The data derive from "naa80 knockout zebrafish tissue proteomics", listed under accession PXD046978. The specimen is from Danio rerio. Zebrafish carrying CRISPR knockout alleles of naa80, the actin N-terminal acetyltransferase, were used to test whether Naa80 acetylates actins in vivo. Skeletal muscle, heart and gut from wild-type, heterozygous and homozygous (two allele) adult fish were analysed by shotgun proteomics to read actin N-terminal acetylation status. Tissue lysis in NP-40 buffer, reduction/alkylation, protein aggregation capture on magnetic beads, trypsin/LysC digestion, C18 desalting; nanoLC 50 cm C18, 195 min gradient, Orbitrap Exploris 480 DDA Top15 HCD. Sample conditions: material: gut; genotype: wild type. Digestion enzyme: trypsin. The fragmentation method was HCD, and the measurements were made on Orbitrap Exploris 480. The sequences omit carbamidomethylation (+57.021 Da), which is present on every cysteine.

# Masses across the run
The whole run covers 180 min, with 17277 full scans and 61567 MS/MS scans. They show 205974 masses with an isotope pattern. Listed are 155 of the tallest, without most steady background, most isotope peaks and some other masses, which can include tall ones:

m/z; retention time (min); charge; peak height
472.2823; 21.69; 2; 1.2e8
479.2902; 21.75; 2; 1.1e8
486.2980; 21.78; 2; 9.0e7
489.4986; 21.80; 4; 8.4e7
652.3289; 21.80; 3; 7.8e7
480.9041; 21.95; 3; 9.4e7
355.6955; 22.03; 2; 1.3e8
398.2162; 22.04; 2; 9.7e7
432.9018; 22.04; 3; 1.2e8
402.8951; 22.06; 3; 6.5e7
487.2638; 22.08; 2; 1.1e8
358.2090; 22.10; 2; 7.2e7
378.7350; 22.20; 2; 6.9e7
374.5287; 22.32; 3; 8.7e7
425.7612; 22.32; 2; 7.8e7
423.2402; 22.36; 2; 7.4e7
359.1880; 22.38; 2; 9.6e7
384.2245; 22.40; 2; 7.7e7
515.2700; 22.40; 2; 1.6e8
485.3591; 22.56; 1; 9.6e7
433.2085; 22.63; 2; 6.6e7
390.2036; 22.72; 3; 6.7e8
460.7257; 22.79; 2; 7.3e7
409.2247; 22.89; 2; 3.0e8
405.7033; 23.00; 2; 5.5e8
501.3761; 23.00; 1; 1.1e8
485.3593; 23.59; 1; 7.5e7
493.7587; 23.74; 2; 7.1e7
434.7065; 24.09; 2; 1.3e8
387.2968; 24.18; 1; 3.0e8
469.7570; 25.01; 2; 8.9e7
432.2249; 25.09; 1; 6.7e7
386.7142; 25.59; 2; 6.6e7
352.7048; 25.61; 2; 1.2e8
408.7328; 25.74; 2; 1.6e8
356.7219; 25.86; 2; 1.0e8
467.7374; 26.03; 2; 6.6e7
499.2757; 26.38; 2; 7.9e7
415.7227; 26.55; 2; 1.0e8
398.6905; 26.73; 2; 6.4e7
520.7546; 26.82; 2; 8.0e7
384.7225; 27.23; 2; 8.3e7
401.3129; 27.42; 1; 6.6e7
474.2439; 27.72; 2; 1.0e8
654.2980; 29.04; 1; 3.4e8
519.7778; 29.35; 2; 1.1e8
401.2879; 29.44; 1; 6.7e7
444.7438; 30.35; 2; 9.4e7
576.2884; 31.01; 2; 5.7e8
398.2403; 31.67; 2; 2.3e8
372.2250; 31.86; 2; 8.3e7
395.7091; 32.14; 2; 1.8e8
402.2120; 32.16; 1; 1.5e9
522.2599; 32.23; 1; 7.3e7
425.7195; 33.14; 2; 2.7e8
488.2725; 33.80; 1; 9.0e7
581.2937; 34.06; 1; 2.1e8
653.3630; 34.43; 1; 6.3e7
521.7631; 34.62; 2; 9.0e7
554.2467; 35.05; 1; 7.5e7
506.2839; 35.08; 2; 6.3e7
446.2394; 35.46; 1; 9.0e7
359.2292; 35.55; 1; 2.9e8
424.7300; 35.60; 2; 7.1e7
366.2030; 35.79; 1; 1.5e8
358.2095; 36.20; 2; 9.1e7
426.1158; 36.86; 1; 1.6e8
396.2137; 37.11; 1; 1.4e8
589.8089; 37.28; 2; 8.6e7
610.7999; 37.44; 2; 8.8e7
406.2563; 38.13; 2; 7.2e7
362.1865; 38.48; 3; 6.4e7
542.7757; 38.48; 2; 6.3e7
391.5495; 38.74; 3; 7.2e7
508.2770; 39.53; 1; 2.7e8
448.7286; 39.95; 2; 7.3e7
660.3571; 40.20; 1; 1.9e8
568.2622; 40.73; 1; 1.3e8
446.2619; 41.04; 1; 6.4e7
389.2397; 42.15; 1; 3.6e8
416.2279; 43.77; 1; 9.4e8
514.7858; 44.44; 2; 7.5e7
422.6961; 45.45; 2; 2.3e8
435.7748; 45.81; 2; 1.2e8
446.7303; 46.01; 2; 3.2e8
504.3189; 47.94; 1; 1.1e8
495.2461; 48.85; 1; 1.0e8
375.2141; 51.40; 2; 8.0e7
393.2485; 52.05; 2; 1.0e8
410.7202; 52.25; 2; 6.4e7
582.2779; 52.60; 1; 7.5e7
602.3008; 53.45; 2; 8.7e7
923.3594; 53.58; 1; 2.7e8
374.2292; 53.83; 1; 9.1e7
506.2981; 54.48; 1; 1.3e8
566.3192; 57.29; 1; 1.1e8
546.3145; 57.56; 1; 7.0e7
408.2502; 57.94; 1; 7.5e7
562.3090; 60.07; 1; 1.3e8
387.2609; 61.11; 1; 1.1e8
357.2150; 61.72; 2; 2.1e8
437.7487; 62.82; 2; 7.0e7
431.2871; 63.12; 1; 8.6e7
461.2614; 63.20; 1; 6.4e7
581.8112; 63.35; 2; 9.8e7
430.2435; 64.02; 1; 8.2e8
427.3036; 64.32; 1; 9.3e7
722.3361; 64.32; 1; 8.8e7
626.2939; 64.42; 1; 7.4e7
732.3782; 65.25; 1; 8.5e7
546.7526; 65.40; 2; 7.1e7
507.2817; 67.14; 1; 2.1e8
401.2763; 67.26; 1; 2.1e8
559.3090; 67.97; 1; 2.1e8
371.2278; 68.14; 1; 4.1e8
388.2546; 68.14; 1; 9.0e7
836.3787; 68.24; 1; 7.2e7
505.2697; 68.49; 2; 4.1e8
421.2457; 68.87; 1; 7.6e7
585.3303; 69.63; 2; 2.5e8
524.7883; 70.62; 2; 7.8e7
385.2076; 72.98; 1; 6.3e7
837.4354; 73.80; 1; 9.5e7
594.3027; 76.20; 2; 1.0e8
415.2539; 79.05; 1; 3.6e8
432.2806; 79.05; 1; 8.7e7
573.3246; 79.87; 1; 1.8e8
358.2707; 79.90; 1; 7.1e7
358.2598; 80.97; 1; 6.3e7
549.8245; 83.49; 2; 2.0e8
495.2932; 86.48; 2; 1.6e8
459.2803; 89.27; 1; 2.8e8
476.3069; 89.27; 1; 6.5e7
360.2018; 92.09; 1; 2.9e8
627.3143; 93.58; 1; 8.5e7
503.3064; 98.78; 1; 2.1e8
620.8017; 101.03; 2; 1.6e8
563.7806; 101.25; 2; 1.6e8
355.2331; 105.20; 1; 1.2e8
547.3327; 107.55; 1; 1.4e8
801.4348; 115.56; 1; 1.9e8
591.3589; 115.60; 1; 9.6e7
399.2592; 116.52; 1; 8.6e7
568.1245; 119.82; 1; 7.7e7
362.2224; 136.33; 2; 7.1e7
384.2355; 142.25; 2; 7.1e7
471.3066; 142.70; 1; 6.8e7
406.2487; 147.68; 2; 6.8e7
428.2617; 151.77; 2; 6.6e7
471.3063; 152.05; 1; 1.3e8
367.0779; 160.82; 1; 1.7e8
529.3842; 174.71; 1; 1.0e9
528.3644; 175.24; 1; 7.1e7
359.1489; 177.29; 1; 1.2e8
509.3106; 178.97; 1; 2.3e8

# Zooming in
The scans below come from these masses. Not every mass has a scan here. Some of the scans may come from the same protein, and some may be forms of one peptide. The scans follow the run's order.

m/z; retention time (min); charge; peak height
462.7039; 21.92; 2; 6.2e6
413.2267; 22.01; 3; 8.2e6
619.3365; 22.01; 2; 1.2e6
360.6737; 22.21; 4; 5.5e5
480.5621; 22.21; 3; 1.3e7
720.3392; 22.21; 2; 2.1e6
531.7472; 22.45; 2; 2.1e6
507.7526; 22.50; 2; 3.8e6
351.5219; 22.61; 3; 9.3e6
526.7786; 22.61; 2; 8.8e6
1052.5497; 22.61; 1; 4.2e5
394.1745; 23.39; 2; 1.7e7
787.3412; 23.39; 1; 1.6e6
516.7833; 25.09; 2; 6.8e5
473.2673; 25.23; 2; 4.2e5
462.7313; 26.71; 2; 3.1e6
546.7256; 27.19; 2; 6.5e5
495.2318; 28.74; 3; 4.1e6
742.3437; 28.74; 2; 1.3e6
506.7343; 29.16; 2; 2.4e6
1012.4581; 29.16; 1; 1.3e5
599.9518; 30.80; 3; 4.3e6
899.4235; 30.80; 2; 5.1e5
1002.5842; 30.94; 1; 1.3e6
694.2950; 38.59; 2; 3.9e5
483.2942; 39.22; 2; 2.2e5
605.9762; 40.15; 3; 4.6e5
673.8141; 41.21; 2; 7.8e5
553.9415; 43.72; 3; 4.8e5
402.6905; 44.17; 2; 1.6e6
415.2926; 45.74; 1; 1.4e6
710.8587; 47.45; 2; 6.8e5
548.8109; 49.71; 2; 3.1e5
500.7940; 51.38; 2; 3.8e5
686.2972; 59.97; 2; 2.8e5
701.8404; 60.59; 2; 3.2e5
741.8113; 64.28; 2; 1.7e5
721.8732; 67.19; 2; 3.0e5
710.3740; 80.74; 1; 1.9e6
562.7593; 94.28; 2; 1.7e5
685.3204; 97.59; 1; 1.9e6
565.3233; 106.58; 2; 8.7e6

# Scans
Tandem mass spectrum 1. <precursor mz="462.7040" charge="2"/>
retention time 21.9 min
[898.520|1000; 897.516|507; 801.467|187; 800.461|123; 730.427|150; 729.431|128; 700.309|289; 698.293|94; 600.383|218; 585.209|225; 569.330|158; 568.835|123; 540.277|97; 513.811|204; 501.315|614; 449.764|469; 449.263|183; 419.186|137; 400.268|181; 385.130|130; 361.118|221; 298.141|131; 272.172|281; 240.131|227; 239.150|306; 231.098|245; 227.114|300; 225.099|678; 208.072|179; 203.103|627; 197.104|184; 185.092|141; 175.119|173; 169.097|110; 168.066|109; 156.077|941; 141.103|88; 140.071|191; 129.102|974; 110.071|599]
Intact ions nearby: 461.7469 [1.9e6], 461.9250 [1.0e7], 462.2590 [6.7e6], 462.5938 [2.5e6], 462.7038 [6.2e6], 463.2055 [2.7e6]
Fragment ions: 110.071 [imm H] | 156.077 [y1] | 197.104 [a2] | 225.099 [b2] | 227.114 [y2] | 361.118 [CAE internal] | 385.130 [b3] | 419.186 [y7++] | 540.277 [y5] | 585.209 [b5] | 698.293 [b6] | 700.309 [y6]
Candidate sequences:
- SHCAEIAH - 99%
From: 60S ribosomal protein L32 (rpl32, Q24JV1)

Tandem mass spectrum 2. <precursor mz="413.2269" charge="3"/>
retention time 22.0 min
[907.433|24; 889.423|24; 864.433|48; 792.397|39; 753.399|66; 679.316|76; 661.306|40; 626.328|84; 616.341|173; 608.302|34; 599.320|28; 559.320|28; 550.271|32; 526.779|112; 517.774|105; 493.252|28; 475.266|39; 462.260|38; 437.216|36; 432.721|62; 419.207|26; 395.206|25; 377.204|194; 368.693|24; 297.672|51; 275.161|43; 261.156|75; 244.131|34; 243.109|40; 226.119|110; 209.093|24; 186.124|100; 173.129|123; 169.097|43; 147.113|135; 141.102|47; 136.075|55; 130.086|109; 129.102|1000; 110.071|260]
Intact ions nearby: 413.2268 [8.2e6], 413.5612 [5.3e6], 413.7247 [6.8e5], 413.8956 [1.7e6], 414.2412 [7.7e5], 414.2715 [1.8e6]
Fragment ions: 110.071 [imm H] | 129.102 [y1-H2O] | 130.086 [y1-NH3] | 147.113 [y1] | 169.097 [b2-NH3] | 186.124 [b2] | 243.109 [GGQ internal] | 244.131 [y2-NH3] | 261.156 [y2] | 368.693 [b8++] | 377.204 [y7++] | 432.721 [b9++] | 437.216 [EGIH internal] | 462.260 [y9++] | 517.774 [y10-H2O++] | 526.779 [y10++] | 559.320 [y5] | 599.320 [y6-NH3] | 616.341 [y6] | 753.399 [y7] | 864.433 [b9]
Candidate sequences:
- GKEGIHGGQLNK - 99%
From: Profilin (pfn2b, Q802D5)

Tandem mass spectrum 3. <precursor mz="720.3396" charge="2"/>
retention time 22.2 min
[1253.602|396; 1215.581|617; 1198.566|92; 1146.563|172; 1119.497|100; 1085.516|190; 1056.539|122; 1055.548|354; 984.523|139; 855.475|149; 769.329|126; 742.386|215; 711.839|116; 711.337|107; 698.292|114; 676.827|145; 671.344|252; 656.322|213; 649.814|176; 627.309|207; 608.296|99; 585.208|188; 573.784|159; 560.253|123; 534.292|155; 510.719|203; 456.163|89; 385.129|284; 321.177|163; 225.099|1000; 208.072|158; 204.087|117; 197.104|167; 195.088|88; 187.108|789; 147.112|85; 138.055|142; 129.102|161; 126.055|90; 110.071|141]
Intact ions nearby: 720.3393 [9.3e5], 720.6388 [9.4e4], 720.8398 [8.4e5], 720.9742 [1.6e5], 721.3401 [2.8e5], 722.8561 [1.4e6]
Against scan 1, the neutral mass is about 515.27 Da heavier. Shared peaks include that scan's b2, b3, b5 and b6. Shifted by that mass, divided by the ion's charge: that scan's y1 to 671.344 (y6 here), y2 to 742.386 (y7 here), y5 to 1055.548 (y10 here), y6 to 1215.581 (y11 here), y7++ to 676.827 (y12++ here).
Fragment ions: 110.071 [imm H] | 129.102 [y1-H2O] | 147.112 [y1] | 187.108 [VS internal] | 197.104 [a2] | 225.099 [b2] | 321.177 [y3] | 385.129 [b3] | 456.163 [b4] | 510.719 [b9++] | 534.292 [y5] | 560.253 [b10++] | 585.208 [b5] | 608.296 [y11++] | 671.344 [y6] | 676.827 [y12++] | 698.292 [b6] | 711.337 [precursor-H2O++] | 711.839 [precursor-H2O++ 13C] | 742.386 [y7] | 769.329 [b7] | 855.475 [y8] | 984.523 [y9] | 1055.548 [y10] | 1119.497 [b10] | 1198.566 [y11-NH3] | 1215.581 [y11]
Candidate sequences:
- SHCAEIAHNVSSK - 99%
From: 60S ribosomal protein L32 (rpl32, Q24JV1)

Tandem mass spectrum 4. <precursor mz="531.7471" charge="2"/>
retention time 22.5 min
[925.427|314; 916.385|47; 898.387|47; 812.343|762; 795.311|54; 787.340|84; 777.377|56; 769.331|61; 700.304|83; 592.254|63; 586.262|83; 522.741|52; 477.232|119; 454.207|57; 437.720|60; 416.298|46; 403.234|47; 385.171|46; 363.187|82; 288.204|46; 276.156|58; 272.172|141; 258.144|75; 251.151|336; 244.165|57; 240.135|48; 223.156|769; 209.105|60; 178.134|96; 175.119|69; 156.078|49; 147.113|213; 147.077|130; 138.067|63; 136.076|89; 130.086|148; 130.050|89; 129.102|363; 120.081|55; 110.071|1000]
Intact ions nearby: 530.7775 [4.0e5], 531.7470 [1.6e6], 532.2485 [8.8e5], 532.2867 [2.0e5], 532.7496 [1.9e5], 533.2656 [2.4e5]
Fragment ions: 110.071 [imm H] | 129.102 [y1-H2O] | 130.086 [y1-NH3] | 136.076 [imm Y] | 147.113 [y1] | 223.156 [a2] | 251.151 [b2] | 258.144 [y2-H2O] | 276.156 [y2] | 363.187 [y3] | 385.171 [b7-H2O++] | 454.207 [y8-H2O++] | 477.232 [y4] | 522.741 [precursor-H2O++] | 586.262 [b5] | 592.254 [y5] | 700.304 [b6] | 769.331 [b7-H2O] | 787.340 [b7] | 795.311 [y7-NH3] | 812.343 [y7] | 916.385 [b8] | 925.427 [y8]
Candidate sequences:
- HIGYDNSEK - 99%
From: S-adenosylmethionine synthase (mat1a, Q7ZW04)

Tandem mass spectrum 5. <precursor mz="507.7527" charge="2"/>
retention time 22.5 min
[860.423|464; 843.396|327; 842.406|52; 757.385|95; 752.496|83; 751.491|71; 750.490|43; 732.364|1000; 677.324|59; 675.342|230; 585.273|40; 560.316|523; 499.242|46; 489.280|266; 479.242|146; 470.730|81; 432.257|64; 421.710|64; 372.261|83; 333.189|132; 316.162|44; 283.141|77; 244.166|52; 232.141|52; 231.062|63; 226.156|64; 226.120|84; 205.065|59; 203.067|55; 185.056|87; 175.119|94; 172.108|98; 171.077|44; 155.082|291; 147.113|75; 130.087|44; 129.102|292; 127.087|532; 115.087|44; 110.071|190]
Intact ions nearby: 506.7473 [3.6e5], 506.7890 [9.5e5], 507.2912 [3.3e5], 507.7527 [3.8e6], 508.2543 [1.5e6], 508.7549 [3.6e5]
Fragment ions: 127.087 [a2] | 155.082 [b2] | 175.119 [y1] | 226.120 [PQ internal] | 232.141 [y2] | 283.141 [b3] | 316.162 [y3-NH3] | 333.189 [y3] | 421.710 [y9-H2O++] | 432.257 [y4] | 470.730 [y10-NH3++] | 479.242 [y10++] | 489.280 [y5] | 499.242 [precursor-NH3++] | 560.316 [y6] | 675.342 [y7] | 732.364 [y8] | 842.406 [y9-H2O] | 843.396 [y9-NH3] | 860.423 [y9]
Candidate sequences:
- GPQGDAGVTGR - 99%
From: S-adenosylmethionine synthase (mat1a, Q7ZW04)

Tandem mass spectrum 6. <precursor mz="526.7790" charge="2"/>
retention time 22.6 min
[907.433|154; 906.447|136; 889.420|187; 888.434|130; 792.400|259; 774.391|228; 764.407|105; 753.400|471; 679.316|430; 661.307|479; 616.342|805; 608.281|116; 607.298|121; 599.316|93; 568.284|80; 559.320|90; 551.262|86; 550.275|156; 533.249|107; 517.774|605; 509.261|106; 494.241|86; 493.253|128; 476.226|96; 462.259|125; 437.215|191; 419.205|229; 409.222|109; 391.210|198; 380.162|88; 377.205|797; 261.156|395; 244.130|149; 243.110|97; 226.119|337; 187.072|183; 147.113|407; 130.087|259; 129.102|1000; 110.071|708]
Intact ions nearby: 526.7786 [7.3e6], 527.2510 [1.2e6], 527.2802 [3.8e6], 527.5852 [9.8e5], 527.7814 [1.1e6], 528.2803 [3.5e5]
Relative to scan 2, this peptide measures about 185.12 Da lighter. The peaks in common include that scan's y1, y2, y5, y6, y7, y7++ and y9++. Shifted by that mass: that scan's b9 to 679.316 (b7 here).
Fragment ions: 110.071 [imm H] | 129.102 [y1-H2O] | 130.087 [y1-NH3] | 147.113 [y1] | 187.072 [b2] | 243.110 [GGQ internal] | 244.130 [y2-NH3] | 261.156 [y2] | 377.205 [y7++] | 409.222 [a4] | 419.205 [b4-H2O] | 437.215 [b4] | 462.259 [y9++] | 476.226 [b5-H2O] | 494.241 [b5] | 517.774 [precursor-H2O++] | 533.249 [b6-H2O] | 551.262 [b6] | 559.320 [y5] | 599.316 [y6-NH3] | 616.342 [y6] | 661.307 [b7-H2O] | 679.316 [b7] | 753.400 [y7] | 764.407 [a8] | 774.391 [b8-H2O] | 792.400 [b8] | 888.434 [b9-H2O] | 889.420 [b9-NH3] | 906.447 [b9]
Candidate sequences:
- EGIHGGQLNK - 99%
From: Profilin (pfn2b, Q802D5)

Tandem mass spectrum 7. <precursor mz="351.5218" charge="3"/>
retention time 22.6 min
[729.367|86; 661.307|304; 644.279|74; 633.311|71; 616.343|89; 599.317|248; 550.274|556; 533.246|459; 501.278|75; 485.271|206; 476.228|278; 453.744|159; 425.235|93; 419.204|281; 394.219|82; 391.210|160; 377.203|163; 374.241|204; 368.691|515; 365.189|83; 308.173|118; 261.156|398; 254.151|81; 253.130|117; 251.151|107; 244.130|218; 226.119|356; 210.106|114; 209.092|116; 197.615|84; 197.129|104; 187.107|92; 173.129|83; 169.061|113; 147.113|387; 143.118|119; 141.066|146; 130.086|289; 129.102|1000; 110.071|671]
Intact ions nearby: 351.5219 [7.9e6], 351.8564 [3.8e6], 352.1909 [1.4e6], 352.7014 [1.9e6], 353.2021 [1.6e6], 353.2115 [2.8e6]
Same neutral mass as scan 6, at another charge and at about the same time. Shared peaks include scan 6's y1, y2, y6 and y7++.
Fragment ions: 110.071 [imm H] | 129.102 [y1-H2O] | 130.086 [y1-NH3] | 147.113 [y1] | 169.061 [b2-H2O] | 210.106 [b4-H2O++] | 244.130 [y2-NH3] | 251.151 [IH internal] | 261.156 [y2] | 308.173 [GIH internal] | 368.691 [y7-NH3++] | 374.241 [y3] | 377.203 [y7++] | 419.204 [b4-H2O] | 425.235 [y8-NH3++] | 453.744 [y9-NH3++] | 476.228 [b5-H2O] | 485.271 [y4-NH3] | 533.246 [b6-H2O] | 599.317 [y6-NH3] | 616.343 [y6] | 661.307 [b7-H2O]
Candidate sequences:
- EGIHGGQLNK - 99%
From: Profilin (pfn2b, Q802D5)

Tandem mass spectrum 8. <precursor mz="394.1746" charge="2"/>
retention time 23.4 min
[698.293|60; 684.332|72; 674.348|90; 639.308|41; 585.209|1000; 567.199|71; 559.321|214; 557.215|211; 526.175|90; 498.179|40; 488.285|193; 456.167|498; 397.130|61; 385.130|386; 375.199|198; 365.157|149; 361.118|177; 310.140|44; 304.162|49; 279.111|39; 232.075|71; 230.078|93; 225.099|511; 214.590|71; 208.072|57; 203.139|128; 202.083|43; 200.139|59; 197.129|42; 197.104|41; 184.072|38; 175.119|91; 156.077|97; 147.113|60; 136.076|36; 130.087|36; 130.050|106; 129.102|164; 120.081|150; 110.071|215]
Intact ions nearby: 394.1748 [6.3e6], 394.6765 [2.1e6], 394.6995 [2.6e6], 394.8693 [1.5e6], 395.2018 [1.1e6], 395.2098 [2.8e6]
Compared with scan 1, the neutral mass is about 137.06 Da lighter. The peaks in common include scan 1's b2, b3, b5 and b6.
Fragment ions: 110.071 [imm H] | 197.104 [a2] | 203.139 [y2] | 225.099 [b2] | 232.075 [CA internal] | 361.118 [CAE internal] | 385.130 [b3] | 456.167 [b4] | 498.179 [HCAE internal] | 557.215 [a5] | 567.199 [b5-H2O] | 585.209 [b5] | 698.293 [b6]
Candidate sequences:
- SHCAEIA - 95%
From: 60S ribosomal protein L32 (rpl32, Q24JV1)

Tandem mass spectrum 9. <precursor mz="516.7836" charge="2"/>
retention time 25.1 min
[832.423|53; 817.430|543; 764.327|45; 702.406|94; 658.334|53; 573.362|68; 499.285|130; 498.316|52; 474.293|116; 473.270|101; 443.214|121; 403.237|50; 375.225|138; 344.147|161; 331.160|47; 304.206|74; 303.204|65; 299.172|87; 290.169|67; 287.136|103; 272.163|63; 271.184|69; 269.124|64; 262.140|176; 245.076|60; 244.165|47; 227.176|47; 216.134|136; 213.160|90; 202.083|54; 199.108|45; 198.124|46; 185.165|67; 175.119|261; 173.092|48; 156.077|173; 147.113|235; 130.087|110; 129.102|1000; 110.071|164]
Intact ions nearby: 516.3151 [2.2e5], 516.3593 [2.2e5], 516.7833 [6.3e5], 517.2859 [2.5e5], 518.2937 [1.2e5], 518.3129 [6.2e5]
Fragment ions: 129.102 [y1-H2O] | 130.087 [y1-NH3] | 147.113 [y1] | 198.124 [b2-H2O] | 199.108 [b2-NH3] | 216.134 [b2] | 262.140 [y2] | 331.160 [b3] | 344.147 [DEV internal] | 375.225 [y3] | 443.214 [DEVV internal] | 473.270 [y8++] | 474.293 [y4] | 573.362 [y5] | 658.334 [b6] | 702.406 [y6] | 817.430 [y7]
Candidate sequences:
- SKDEVVLDK - 99%
From: Major histocompatibility complex class II DAA precursor (mhc2daa, Q1MTC7)

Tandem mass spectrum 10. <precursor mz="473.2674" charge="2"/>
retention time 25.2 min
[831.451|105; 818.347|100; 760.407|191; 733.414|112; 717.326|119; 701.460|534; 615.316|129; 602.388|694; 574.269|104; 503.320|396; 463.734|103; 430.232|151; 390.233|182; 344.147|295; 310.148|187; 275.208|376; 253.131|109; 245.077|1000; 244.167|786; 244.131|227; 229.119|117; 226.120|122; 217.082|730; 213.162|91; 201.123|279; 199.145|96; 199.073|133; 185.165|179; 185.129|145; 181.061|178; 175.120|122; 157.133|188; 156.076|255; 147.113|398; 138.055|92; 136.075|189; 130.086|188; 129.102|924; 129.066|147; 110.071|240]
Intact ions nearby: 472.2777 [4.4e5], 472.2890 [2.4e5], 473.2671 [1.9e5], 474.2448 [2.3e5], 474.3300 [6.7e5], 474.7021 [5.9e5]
Fragment ions: 129.102 [y1-H2O] | 130.086 [y1-NH3] | 147.113 [y1] | 185.165 [VL-CO internal] | 199.145 [VV internal] | 201.123 [EV-CO internal] | 213.162 [VL internal] | 217.082 [a2] | 229.119 [EV internal] | 244.131 [DK internal] | 245.077 [b2] | 275.208 [y2] | 344.147 [b3] | 390.233 [y3] | 503.320 [y4] | 602.388 [y5] | 701.460 [y6]
Candidate sequences:
- DEVVLDKK - 99%
From: Major histocompatibility complex class II DAA precursor (mhc2daa, Q1MTC7)

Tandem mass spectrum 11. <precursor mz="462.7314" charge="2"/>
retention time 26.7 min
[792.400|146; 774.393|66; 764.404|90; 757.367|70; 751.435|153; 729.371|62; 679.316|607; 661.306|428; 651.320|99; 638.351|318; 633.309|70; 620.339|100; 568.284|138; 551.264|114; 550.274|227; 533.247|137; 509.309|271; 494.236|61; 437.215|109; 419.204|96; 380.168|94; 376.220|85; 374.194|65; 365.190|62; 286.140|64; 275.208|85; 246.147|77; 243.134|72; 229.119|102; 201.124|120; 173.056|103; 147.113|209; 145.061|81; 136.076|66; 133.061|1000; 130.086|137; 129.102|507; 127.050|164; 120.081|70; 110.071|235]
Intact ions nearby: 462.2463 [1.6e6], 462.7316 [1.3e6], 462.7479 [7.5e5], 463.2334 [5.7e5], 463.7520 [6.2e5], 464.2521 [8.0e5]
Relative to scan 6, this peptide measures about 128.10 Da lighter. Shared peaks include that scan's b4, b5, b7 and b8. Moved by the same mass: that scan's y2 to 133.061 (y1 here).
Fragment ions: 110.071 [imm H] | 133.061 [y1] | 229.119 [y2-NH3] | 246.147 [y2] | 380.168 [HGGQ internal] | 419.204 [b4-H2O] | 437.215 [b4] | 494.236 [b5] | 533.247 [b6-H2O] | 651.320 [a7] | 661.306 [b7-H2O] | 679.316 [b7] | 764.404 [a8] | 774.393 [b8-H2O] | 792.400 [b8]
Candidate sequences:
- EGIHGGQLN - 99%
From: Profilin (pfn2b, Q802D5)

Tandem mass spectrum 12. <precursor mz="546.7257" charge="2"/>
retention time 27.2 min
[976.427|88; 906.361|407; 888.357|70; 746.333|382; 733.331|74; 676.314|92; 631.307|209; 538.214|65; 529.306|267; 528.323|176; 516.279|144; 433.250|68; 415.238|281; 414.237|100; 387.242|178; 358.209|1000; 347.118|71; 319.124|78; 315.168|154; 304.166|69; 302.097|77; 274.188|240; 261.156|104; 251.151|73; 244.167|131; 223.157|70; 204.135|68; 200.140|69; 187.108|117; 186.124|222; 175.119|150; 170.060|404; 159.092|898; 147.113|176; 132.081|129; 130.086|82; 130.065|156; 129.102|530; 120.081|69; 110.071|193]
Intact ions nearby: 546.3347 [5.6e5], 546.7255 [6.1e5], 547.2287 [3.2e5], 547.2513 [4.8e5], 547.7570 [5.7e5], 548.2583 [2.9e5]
Fragment ions: 129.102 [y1-H2O] | 130.086 [y1-NH3] | 147.113 [y1] | 159.092 [imm W] | 186.124 [y2-H2O] | 187.108 [y2-NH3] | 204.135 [y2] | 261.156 [y3] | 319.124 [a2] | 347.118 [b2] | 358.209 [y4] | 516.279 [y6] | 538.214 [precursor-NH3++] | 631.307 [y7] | 746.333 [y8] | 888.357 [y9-H2O] | 906.361 [y9]
Candidate sequences:
- WCDDGTPGGK - 99%
From: lysozyme (lyz, Q90YS5)

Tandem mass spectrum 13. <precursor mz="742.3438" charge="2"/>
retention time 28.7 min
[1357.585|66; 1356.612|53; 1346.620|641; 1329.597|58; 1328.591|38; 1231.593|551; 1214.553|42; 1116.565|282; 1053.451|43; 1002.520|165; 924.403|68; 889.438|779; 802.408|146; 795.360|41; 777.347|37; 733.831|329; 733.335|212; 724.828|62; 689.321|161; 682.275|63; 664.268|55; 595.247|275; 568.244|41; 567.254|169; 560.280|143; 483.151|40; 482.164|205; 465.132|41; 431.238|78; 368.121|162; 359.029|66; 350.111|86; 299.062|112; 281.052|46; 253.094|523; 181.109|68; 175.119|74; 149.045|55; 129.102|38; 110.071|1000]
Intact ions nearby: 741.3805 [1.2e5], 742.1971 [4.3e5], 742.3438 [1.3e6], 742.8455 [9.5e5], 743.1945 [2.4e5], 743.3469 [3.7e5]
Fragment ions: 110.071 [imm H] | 175.119 [y1] | 253.094 [b2] | 350.111 [b3-H2O] | 368.121 [b3] | 431.238 [y3] | 482.164 [b4] | 560.280 [y4] | 567.254 [a5] | 595.247 [b5] | 664.268 [b6-H2O] | 682.275 [b6] | 689.321 [y5] | 733.335 [precursor-H2O++] | 733.831 [precursor-NH3++] | 777.347 [b7-H2O] | 795.360 [b7] | 802.408 [y6] | 889.438 [y7] | 924.403 [b8] | 1002.520 [y8] | 1053.451 [b9] | 1116.565 [y9] | 1231.593 [y10] | 1329.597 [y11-NH3] | 1346.620 [y11]
Candidate sequences:
- HDDNISLEEQQR - 99%
From: S-adenosylmethionine synthase (mat1a, Q7ZW04)

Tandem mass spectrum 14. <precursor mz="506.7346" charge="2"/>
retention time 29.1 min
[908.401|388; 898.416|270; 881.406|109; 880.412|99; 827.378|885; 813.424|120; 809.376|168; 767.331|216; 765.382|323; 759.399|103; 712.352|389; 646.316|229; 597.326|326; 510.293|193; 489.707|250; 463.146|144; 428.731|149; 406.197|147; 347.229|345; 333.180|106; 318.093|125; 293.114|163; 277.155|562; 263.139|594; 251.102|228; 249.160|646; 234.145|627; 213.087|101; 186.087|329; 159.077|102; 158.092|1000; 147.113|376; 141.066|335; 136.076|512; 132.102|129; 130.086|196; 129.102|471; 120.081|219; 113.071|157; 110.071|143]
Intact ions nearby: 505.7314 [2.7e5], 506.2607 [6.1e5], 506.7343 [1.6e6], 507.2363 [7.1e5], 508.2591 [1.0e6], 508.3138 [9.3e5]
Fragment ions: 129.102 [y1-H2O] | 130.086 [y1-NH3] | 136.076 [imm Y] | 147.113 [y1] | 158.092 [a2] | 186.087 [b2] | 234.145 [y2] | 249.160 [YL-CO internal] | 251.102 [SY internal] | 277.155 [YL internal] | 318.093 [DDS internal] | 347.229 [y3] | 510.293 [y4] | 597.326 [y5] | 712.352 [y6] | 827.378 [y7] | 880.412 [y8-H2O] | 898.416 [y8]
Candidate sequences:
- NADDSYLSK - 99%
From: Uncharacterized protein LOC100009654 (wu:fb58f07, A2RV44)

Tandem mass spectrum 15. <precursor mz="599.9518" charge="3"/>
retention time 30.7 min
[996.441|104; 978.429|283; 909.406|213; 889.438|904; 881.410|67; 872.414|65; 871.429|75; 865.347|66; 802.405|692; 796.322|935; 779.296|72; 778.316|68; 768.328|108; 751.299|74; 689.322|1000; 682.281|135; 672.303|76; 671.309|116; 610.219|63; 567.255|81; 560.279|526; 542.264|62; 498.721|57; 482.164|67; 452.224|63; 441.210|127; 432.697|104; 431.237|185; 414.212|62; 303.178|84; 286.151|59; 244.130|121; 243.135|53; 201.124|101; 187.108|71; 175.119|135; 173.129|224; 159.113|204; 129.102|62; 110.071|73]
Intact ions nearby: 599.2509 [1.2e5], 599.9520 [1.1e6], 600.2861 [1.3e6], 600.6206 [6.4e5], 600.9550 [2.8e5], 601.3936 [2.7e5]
Relative to scan 13, the neutral mass is about 314.16 Da heavier. Shared peaks include scan 13's y1, y3, y4, y5, y6 and y7. Moved by the same mass: scan 13's b2 to 567.255 (b5 here), b3 to 682.281 (b6 here), b4 to 796.322 (b7 here), b5 to 909.406 (b8 here), b6 to 996.441 (b9 here).
Fragment ions: 110.071 [imm H] | 159.113 [a2] | 173.129 [IS-CO internal] | 175.119 [y1] | 187.108 [b2] | 201.124 [IS internal] | 243.135 [LE internal] | 286.151 [y2-NH3] | 303.178 [y2] | 414.212 [y3-NH3] | 431.237 [y3] | 452.224 [b4] | 482.164 [HDDN internal] | 498.721 [b9++] | 542.264 [y4-H2O] | 560.279 [y4] | 567.255 [b5] | 671.309 [y5-H2O] | 682.281 [b6] | 689.322 [y5] | 768.328 [a7] | 778.316 [b7-H2O] | 779.296 [b7-NH3] | 796.322 [b7] | 802.405 [y6] | 871.429 [y7-H2O] | 872.414 [y7-NH3] | 881.410 [a8] | 889.438 [y7] | 909.406 [b8] | 978.429 [b9-H2O] | 996.441 [b9]
Candidate sequences:
- SVQHDDNISLEEQQR - 99%
From: S-adenosylmethionine synthase (mat1a, Q7ZW04)

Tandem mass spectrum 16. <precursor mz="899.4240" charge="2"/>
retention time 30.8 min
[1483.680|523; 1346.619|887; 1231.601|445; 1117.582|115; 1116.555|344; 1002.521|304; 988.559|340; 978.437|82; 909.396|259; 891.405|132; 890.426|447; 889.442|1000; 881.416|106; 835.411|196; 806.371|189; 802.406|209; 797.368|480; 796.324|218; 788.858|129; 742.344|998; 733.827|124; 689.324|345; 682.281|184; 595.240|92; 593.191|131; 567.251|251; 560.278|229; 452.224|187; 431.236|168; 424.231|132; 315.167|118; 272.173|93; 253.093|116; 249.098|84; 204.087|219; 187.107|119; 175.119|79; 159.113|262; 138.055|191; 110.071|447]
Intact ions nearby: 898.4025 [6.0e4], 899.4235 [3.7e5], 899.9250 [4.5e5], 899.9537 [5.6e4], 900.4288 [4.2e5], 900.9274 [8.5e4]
The same neutral mass as scan 15, at another charge and at about the same time. Shared peaks include scan 15's b7, b8, y1, y3, y4, y5, y6 and y7.
Fragment ions: 110.071 [imm H] | 159.113 [a2] | 175.119 [y1] | 187.107 [b2] | 253.093 [HD internal] | 315.167 [b3] | 424.231 [a4] | 431.236 [y3] | 452.224 [b4] | 560.278 [y4] | 567.251 [b5] | 682.281 [b6] | 689.324 [y5] | 733.827 [y12-NH3++] | 742.344 [y12++] | 796.324 [b7] | 797.368 [y13-H2O++] | 802.406 [y6] | 806.371 [y13++] | 881.416 [a8] | 889.442 [y7] | 890.426 [precursor-H2O++] | 891.405 [b8-H2O] | 909.396 [b8] | 978.437 [b9-H2O] | 1002.521 [y8] | 1116.555 [y9] | 1231.601 [y10] | 1346.619 [y11] | 1483.680 [y12]
Candidate sequences:
- SVQHDDNISLEEQQR - 99%
From: S-adenosylmethionine synthase (mat1a, Q7ZW04)

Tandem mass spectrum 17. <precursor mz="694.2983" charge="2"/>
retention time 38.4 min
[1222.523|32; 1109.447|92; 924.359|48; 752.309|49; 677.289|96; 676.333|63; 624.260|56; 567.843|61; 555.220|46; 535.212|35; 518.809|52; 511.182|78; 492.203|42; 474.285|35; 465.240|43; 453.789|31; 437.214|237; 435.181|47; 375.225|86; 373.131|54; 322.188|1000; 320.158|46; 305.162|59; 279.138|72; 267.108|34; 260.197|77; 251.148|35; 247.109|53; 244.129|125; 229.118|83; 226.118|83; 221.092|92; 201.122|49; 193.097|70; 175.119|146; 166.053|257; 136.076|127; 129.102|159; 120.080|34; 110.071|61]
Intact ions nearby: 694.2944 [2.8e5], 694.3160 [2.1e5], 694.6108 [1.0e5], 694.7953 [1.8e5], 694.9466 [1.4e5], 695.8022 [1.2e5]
Fragment ions: 110.071 [imm H] | 166.053 [y1] | 267.108 [b2] | 279.138 [y2] | 511.182 [b4] | 555.220 [b11++] | 624.260 [b5] | 752.309 [b7] | 924.359 [b9] | 1109.447 [b11] | 1222.523 [b12]
Candidate sequences:
- HEEDIGAGDQGLM(ox) - 99%
From: S-adenosylmethionine synthase (mat1a, Q7ZW04)

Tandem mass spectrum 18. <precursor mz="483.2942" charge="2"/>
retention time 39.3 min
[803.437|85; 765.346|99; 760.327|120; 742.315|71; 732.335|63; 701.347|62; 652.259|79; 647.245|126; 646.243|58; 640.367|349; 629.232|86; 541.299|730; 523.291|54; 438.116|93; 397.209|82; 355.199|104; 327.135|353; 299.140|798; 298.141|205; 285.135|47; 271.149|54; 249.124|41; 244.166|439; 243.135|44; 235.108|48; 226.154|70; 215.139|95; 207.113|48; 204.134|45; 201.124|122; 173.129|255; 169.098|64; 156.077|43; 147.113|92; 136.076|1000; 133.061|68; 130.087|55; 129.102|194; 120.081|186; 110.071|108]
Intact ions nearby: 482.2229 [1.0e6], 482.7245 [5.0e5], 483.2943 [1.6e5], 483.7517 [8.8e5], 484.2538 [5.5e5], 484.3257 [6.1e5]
Fragment ions: 110.071 [imm H] | 129.102 [y1-H2O] | 130.087 [y1-NH3] | 147.113 [y1] | 215.139 [a2] | 243.135 [b2]
Candidate sequences:
- ELLHIVNK - 90%
From: S-adenosylmethionine synthase (mat1a, Q7ZW04)

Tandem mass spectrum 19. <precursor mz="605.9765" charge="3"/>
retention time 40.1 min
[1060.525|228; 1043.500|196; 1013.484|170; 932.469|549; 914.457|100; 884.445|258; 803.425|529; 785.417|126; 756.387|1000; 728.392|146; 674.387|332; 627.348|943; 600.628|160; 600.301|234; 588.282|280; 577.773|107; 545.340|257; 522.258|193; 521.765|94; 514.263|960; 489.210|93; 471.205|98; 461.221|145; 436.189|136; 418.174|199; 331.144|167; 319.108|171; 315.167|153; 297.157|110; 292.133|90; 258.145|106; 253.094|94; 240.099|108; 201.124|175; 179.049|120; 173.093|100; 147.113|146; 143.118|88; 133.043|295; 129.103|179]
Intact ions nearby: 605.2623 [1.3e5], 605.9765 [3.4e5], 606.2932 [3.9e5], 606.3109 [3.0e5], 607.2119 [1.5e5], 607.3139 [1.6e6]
Fragment ions: 129.103 [y1-H2O] | 147.113 [y1] | 258.145 [y2-H2O] | 514.263 [b4] | 521.765 [y8-H2O++] | 522.258 [y8-NH3++] | 545.340 [y4] | 600.301 [precursor-NH3+++] | 627.348 [b5] | 674.387 [y5] | 728.392 [a6] | 756.387 [b6] | 785.417 [y6-H2O] | 803.425 [y6] | 884.445 [b7] | 914.457 [y7-H2O] | 932.469 [y7] | 1013.484 [b8] | 1043.500 [y8-NH3] | 1060.525 [y8]
Candidate sequences:
- RLEDLEQEEELREK - 99%
From: Nucleolar GTP-binding protein 1 (gtpbp4, Q7ZVR0)

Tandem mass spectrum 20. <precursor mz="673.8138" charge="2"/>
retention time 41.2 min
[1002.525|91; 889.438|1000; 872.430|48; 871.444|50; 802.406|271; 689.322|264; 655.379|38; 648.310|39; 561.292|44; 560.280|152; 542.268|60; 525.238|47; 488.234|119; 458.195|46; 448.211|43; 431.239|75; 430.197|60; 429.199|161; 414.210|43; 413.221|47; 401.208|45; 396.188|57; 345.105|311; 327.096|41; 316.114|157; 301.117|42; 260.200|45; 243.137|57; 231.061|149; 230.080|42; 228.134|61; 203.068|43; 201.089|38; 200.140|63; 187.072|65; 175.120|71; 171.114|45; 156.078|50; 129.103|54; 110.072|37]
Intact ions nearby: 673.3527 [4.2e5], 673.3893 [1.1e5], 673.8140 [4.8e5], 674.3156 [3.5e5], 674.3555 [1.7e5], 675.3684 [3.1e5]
Against scan 13, the neutral mass is about 137.06 Da lighter. Shared peaks include scan 13's y1, y3, y4, y5, y6, y7 and y8. Shifted by that mass: scan 13's b3 to 231.061 (b2 here), b4 to 345.105 (b3 here).
Fragment ions: 175.120 [y1] | 200.140 [NI-CO internal] | 203.068 [a2] | 228.134 [NI internal] | 230.080 [DN internal] | 231.061 [b2] | 243.137 [LE internal] | 327.096 [b3-H2O] | 345.105 [b3] | 414.210 [y3-NH3] | 430.197 [DNIS internal] | 431.239 [y3] | 542.268 [y4-H2O] | 560.280 [y4] | 689.322 [y5] | 802.406 [y6] | 889.438 [y7] | 1002.525 [y8]
Candidate sequences:
- DDNISLEEQQR - 99%
From: S-adenosylmethionine synthase (mat1a, Q7ZW04)

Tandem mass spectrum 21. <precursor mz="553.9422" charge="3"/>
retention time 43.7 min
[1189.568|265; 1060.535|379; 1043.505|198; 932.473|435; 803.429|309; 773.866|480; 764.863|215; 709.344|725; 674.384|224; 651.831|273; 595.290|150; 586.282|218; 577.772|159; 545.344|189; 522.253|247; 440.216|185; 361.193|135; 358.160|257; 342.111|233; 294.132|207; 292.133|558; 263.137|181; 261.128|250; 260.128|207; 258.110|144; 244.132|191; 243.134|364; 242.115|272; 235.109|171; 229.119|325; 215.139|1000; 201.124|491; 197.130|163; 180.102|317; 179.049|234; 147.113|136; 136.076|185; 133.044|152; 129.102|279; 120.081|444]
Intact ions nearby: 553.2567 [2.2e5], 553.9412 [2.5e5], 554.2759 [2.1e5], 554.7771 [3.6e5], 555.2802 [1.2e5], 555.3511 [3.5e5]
Relative to scan 19, the neutral mass is about 156.10 Da lighter. The peaks in common include scan 19's y1, y4, y5, y6, y7 and y8. Moved by the same mass: scan 19's b4 to 358.160 (b3 here).
Fragment ions: 129.102 [y1-H2O] | 147.113 [y1] | 201.124 [DL-CO internal] | 215.139 [a2] | 229.119 [DL internal] | 243.134 [b2] | 258.110 [EQ internal] | 358.160 [b3] | 522.253 [y8-NH3++] | 545.344 [y4] | 586.282 [y9-H2O++] | 595.290 [y9++] | 651.831 [y10++] | 674.384 [y5] | 709.344 [y11++] | 764.863 [y12-H2O++] | 773.866 [y12++] | 803.429 [y6] | 932.473 [y7] | 1043.505 [y8-NH3] | 1060.535 [y8] | 1189.568 [y9]
Candidate sequences:
- LEDLEQEEELREK - 99%
From: Nucleolar GTP-binding protein 1 (gtpbp4, Q7ZVR0)

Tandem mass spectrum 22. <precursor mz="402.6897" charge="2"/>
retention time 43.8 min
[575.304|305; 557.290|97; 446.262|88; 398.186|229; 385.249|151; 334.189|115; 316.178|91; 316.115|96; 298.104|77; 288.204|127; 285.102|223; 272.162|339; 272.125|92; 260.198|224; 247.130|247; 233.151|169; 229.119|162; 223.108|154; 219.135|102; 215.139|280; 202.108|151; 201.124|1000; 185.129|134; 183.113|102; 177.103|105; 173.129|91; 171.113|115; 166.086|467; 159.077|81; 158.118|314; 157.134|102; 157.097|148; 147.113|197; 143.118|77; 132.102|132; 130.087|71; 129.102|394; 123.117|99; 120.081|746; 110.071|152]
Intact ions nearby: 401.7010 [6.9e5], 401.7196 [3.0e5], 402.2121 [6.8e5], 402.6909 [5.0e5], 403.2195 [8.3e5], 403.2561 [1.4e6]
Fragment ions: 110.071 [imm H] | 120.081 [imm F] | 166.086 [y1] | 223.108 [y2] | 285.102 [b2] | 334.189 [b3-CH4SO] | 398.186 [b3]
Candidate sequences:
- HM(ox)LPSGF - 95%
From: 60S ribosomal protein L32 (rpl32, Q24JV1)

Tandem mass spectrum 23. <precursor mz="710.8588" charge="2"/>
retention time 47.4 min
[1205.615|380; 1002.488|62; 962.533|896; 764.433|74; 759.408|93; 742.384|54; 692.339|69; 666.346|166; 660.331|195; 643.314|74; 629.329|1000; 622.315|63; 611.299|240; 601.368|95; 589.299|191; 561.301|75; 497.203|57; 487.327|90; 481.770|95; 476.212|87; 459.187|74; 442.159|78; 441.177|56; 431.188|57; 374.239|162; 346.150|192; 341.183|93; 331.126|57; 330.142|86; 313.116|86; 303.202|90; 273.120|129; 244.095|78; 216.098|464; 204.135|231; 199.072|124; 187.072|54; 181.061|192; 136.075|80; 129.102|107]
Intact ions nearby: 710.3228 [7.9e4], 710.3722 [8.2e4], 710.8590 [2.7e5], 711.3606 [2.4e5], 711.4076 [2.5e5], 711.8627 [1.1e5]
Fragment ions: 129.102 [y1-H2O] | 136.075 [imm Y] | 187.072 [GE internal] | 199.072 [b2-NH3] | 204.135 [y2] | 216.098 [b2] | 244.095 [GGE internal] | 273.120 [b3] | 303.202 [y3] | 313.116 [b4-NH3] | 330.142 [b4] | 374.239 [y4] | 431.188 [a5] | 441.177 [b5-H2O] | 442.159 [b5-NH3] | 459.187 [b5] | 476.212 [PTYN internal] | 481.770 [y9++] | 487.327 [y5] | 589.299 [PTYNI internal] | 601.368 [y6] | 660.331 [PTYNIA internal] | 764.433 [y7] | 962.533 [y9] | 1205.615 [y12]
Candidate sequences:
- SQGGEPTYNIAVGK - 99%
From: Profilin (pfn2b, Q802D5)

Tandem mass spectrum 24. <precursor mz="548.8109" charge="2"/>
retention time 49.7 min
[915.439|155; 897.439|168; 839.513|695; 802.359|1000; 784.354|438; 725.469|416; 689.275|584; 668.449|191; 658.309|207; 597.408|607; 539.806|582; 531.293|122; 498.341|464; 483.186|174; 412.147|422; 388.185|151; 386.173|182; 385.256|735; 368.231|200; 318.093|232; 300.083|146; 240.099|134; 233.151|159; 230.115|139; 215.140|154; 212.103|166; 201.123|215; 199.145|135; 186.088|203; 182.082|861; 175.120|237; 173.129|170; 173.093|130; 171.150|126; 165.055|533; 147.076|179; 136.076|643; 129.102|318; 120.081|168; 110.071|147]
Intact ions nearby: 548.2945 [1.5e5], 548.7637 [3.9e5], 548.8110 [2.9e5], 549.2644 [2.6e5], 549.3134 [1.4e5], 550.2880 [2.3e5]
Fragment ions: 175.120 [y1] | 230.115 [a2] | 240.099 [b2-H2O] | 368.231 [y3-NH3] | 385.256 [y3] | 412.147 [b4-NH3] | 483.186 [b5-NH3] | 498.341 [y4] | 539.806 [precursor-H2O++] | 597.408 [y5] | 668.449 [y6] | 725.469 [y7] | 839.513 [y8]
Candidate sequences:
- QENGAVIPLR - 99%
From: S-adenosylmethionine synthase (mat1a, Q7ZW04)

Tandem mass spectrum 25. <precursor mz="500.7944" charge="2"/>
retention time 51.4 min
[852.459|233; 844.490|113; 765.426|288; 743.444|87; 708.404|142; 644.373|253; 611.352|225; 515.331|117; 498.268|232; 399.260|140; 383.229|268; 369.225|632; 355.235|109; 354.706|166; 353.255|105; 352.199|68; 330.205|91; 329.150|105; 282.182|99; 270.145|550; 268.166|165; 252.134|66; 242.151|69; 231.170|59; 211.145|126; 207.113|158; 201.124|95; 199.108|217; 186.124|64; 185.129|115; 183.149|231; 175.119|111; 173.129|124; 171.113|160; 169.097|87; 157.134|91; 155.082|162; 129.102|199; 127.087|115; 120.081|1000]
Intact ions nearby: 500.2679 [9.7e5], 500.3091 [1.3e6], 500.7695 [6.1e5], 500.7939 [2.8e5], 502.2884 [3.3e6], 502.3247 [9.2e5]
Fragment ions: 129.102 [a2] | 175.119 [y1] | 515.331 [y5] | 644.373 [y6] | 743.444 [y7] | 844.490 [y8]
Candidate sequences:
- GVTVEAGVLR - 90%
From: Eukaryotic translation initiation factor 5B (eif5b, A0A8M1QHW9)

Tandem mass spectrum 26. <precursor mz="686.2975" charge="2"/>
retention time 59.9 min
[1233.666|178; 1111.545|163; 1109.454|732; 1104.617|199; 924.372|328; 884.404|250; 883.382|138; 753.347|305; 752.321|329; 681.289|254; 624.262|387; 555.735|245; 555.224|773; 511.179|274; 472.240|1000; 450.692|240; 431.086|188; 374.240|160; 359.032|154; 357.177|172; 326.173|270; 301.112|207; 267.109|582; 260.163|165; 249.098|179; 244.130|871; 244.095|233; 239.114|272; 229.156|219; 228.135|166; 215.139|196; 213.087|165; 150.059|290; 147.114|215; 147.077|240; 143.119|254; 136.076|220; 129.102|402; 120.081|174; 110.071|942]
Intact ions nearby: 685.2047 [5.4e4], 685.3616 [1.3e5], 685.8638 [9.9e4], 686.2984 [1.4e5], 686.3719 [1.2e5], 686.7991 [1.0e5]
Compared with scan 17, this peptide measures about 16.00 Da lighter. Recurring here: scan 17's b2, b4, b5, b7, b9, b11 and b11++.
Fragment ions: 110.071 [imm H] | 150.059 [y1] | 239.114 [a2] | 244.095 [DQ internal] | 249.098 [b2-H2O] | 267.109 [b2] | 301.112 [GDQ internal] | 357.177 [DIGA internal] | 511.179 [b4] | 555.224 [b11++] | 624.262 [b5] | 681.289 [b6] | 752.321 [b7] | 924.372 [b9] | 1109.454 [b11]
Candidate sequences:
- HEEDIGAGDQGLM - 99%
From: S-adenosylmethionine synthase (mat1a, Q7ZW04)

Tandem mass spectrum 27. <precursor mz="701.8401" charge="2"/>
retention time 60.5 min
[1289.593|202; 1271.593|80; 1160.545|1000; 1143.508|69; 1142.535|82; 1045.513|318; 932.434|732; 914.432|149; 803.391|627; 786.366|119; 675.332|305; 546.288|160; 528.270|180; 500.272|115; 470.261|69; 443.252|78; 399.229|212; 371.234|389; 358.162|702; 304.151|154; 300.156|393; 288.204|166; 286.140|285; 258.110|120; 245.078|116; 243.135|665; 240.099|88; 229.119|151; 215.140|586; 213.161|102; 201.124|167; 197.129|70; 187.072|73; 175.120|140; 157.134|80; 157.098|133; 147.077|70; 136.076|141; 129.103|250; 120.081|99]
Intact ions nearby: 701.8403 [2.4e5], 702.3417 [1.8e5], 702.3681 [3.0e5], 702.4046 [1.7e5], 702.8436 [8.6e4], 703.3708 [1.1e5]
Relative to scan 21, this peptide measures about 257.14 Da lighter. Shared peaks include that scan's b2 and b3. Shifted by that mass: that scan's y4 to 288.204 (y2 here), y6 to 546.288 (y4 here), y7 to 675.332 (y5 here), y8 to 803.391 (y6 here), y9 to 932.434 (y7 here).
Fragment ions: 175.120 [y1] | 201.124 [DL-CO internal] | 215.140 [a2] | 229.119 [DL internal] | 240.099 [EQ-H2O internal] | 243.135 [b2] | 245.078 [ED internal] | 258.110 [EQ internal] | 288.204 [y2] | 358.162 [b3] | 546.288 [y4] | 675.332 [y5] | 786.366 [y6-NH3] | 803.391 [y6] | 914.432 [y7-H2O] | 932.434 [y7] | 1045.513 [y8] | 1142.535 [y9-H2O] | 1160.545 [y9] | 1289.593 [y10]
Candidate sequences:
- LEDLEQEEELR - 99%
From: Nucleolar GTP-binding protein 1 (gtpbp4, Q7ZVR0)

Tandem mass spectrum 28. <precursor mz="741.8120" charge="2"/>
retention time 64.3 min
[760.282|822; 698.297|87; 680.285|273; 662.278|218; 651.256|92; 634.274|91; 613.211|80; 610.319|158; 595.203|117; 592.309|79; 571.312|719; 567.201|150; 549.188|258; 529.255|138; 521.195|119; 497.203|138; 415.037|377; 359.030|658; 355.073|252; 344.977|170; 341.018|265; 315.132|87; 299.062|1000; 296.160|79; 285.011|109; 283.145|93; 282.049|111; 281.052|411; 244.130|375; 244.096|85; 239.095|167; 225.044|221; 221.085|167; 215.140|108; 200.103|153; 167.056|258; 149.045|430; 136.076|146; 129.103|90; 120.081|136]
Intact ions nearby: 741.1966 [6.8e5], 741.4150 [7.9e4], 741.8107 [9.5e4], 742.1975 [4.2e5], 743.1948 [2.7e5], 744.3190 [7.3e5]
Fragment ions: none
Candidate sequences: no confident match

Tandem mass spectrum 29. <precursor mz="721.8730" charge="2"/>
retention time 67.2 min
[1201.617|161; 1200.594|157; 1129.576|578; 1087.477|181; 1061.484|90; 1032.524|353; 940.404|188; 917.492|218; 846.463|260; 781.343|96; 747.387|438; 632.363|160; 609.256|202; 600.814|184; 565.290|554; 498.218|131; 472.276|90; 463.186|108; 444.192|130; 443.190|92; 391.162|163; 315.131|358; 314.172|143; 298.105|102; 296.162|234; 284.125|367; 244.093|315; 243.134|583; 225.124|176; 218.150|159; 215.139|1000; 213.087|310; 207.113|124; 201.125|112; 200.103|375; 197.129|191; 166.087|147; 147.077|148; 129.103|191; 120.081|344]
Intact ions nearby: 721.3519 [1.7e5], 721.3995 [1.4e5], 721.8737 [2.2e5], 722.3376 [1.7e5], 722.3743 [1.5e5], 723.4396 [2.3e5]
Fragment ions: 129.103 [y1-H2O] | 201.125 [y2-NH3] | 213.087 [PD internal] | 215.139 [a2] | 218.150 [y2] | 225.124 [b2-H2O] | 243.134 [b2] | 284.125 [APD internal] | 296.162 [b3-H2O] | 314.172 [b3] | 498.218 [PDAVD internal] | 565.290 [y11++] | 600.814 [y12++] | 632.363 [y6] | 747.387 [y7] | 846.463 [y8] | 917.492 [y9] | 1032.524 [y10] | 1129.576 [y11]
Candidate sequences:
- EIAPDAVDEATIAK - 99%
From: LanC-like protein 2 (lancl2, A2RUX2)

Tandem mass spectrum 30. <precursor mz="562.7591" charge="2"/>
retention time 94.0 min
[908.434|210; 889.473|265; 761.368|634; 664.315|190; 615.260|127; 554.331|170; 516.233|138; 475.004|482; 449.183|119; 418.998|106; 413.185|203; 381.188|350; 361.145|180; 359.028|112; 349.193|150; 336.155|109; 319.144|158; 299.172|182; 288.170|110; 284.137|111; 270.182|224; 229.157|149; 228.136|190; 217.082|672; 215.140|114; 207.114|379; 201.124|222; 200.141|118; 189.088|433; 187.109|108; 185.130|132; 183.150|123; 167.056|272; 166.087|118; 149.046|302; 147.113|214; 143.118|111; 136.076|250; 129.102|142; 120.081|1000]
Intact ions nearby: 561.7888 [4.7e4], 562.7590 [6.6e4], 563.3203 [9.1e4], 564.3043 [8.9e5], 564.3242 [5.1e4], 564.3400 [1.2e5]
Fragment ions: 120.081 [imm F] | 129.102 [y1-H2O] | 147.113 [y1] | 189.088 [a2] | 200.141 [y2-H2O] | 201.124 [y2-NH3] | 217.082 [b2] | 336.155 [a3] | 349.193 [y3] | 381.188 [y6++] | 413.185 [PWE internal] | 615.260 [PWEMA internal] | 664.315 [y5] | 761.368 [y6] | 908.434 [y7]
Candidate sequences:
- SEFPWEMAK - 99%
From: S-adenosylmethionine synthase (mat1a, Q7ZW04)

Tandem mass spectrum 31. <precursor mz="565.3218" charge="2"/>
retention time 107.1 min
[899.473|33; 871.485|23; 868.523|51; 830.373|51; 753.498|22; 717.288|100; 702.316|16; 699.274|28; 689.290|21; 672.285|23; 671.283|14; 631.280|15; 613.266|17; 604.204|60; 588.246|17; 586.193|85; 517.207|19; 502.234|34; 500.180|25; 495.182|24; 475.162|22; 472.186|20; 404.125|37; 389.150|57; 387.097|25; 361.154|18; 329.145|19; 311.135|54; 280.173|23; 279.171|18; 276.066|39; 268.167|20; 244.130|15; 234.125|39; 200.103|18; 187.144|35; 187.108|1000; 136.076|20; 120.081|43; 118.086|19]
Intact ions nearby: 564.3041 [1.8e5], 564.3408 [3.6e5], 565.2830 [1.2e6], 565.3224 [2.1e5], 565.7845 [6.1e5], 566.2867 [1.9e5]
Fragment ions: 118.086 [y1] | 120.081 [imm F] | 234.125 [a2] | 753.498 [y7] | 868.523 [y8] | 899.473 [b8]
Candidate sequences:
- NFDLRPGVIV - 65%
From: S-adenosylmethionine synthase (mat1a, Q7ZW04), if the peptide is right

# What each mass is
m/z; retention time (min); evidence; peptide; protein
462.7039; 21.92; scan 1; SHCAEIAH; rpl32
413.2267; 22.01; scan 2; GKEGIHGGQLNK; pfn2b
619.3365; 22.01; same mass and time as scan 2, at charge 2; GKEGIHGGQLNK; pfn2b
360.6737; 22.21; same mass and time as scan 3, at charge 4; SHCAEIAHNVSSK; rpl32
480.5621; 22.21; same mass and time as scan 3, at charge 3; SHCAEIAHNVSSK; rpl32
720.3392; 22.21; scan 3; SHCAEIAHNVSSK; rpl32
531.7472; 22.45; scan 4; HIGYDNSEK; mat1a
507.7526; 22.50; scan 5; GPQGDAGVTGR; mat1a
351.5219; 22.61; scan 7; EGIHGGQLNK; pfn2b
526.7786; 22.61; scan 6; EGIHGGQLNK; pfn2b
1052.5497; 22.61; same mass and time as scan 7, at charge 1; EGIHGGQLNK; pfn2b
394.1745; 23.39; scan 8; SHCAEIA; rpl32
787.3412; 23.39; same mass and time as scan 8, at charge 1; SHCAEIA; rpl32
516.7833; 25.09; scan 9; SKDEVVLDK; mhc2daa
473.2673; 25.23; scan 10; DEVVLDKK; mhc2daa
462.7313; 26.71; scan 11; EGIHGGQLN; pfn2b
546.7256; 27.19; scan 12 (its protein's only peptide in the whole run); WCDDGTPGGK; lyz (rests on one peptide)
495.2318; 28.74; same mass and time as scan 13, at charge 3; HDDNISLEEQQR; mat1a
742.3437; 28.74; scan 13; HDDNISLEEQQR; mat1a
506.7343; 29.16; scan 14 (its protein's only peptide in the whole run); NADDSYLSK; wu:fb58f07 (rests on one peptide)
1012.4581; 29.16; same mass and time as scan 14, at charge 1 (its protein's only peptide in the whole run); NADDSYLSK; wu:fb58f07 (rests on one peptide)
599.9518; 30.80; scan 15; SVQHDDNISLEEQQR; mat1a
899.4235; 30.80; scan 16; SVQHDDNISLEEQQR; mat1a
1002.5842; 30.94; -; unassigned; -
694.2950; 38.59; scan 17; HEEDIGAGDQGLM(ox); mat1a
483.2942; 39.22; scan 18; ELLHIVNK; mat1a
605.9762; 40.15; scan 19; RLEDLEQEEELREK; gtpbp4
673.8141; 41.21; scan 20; DDNISLEEQQR; mat1a
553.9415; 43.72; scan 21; LEDLEQEEELREK; gtpbp4
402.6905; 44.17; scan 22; HM(ox)LPSGF; rpl32
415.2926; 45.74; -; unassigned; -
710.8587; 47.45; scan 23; SQGGEPTYNIAVGK; pfn2b
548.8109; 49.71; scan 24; QENGAVIPLR; mat1a
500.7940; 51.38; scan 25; GVTVEAGVLR; eif5b
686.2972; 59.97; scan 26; HEEDIGAGDQGLM; mat1a
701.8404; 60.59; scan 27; LEDLEQEEELR; gtpbp4
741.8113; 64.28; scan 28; unassigned; -
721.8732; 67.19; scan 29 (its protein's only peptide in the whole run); EIAPDAVDEATIAK; lancl2 (rests on one peptide)
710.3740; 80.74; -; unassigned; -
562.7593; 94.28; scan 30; SEFPWEMAK; mat1a
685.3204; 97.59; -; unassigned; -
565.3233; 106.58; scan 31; NFDLRPGVIV (uncertain); mat1a, if the peptide is right

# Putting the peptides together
- Scans 1, 3, 8 and 22: 4 peptides of 60S ribosomal protein L32 (rpl32, Q24JV1). These scans cover residues 68-74 and 94-106 of its 135 residues.
- Scans 2, 6, 7, 11 and 23: 4 peptides of Profilin (pfn2b, Q802D5). These scans cover residues 92-105 and 115-126 of its 140 residues.
- Scans 4, 5, 13, 15, 16, 17, 18, 20, 24, 26 and 30: 9 peptides of S-adenosylmethionine synthase (mat1a, Q7ZW04). These scans cover residues 84-92, 121-133, 185-194, 201-215, 249-259, 339-346 and 378-386 of its 390 residues. Scan 31 may belong here too.
- Scans 9 and 10: 2 peptides of Major histocompatibility complex class II DAA precursor (mhc2daa, Q1MTC7). These scans cover residues 110-119 of its 236 residues.
- Scans 19, 21 and 27: 3 peptides of Nucleolar GTP-binding protein 1 (gtpbp4, Q7ZVR0). These scans cover residues 449-462 of its 631 residues.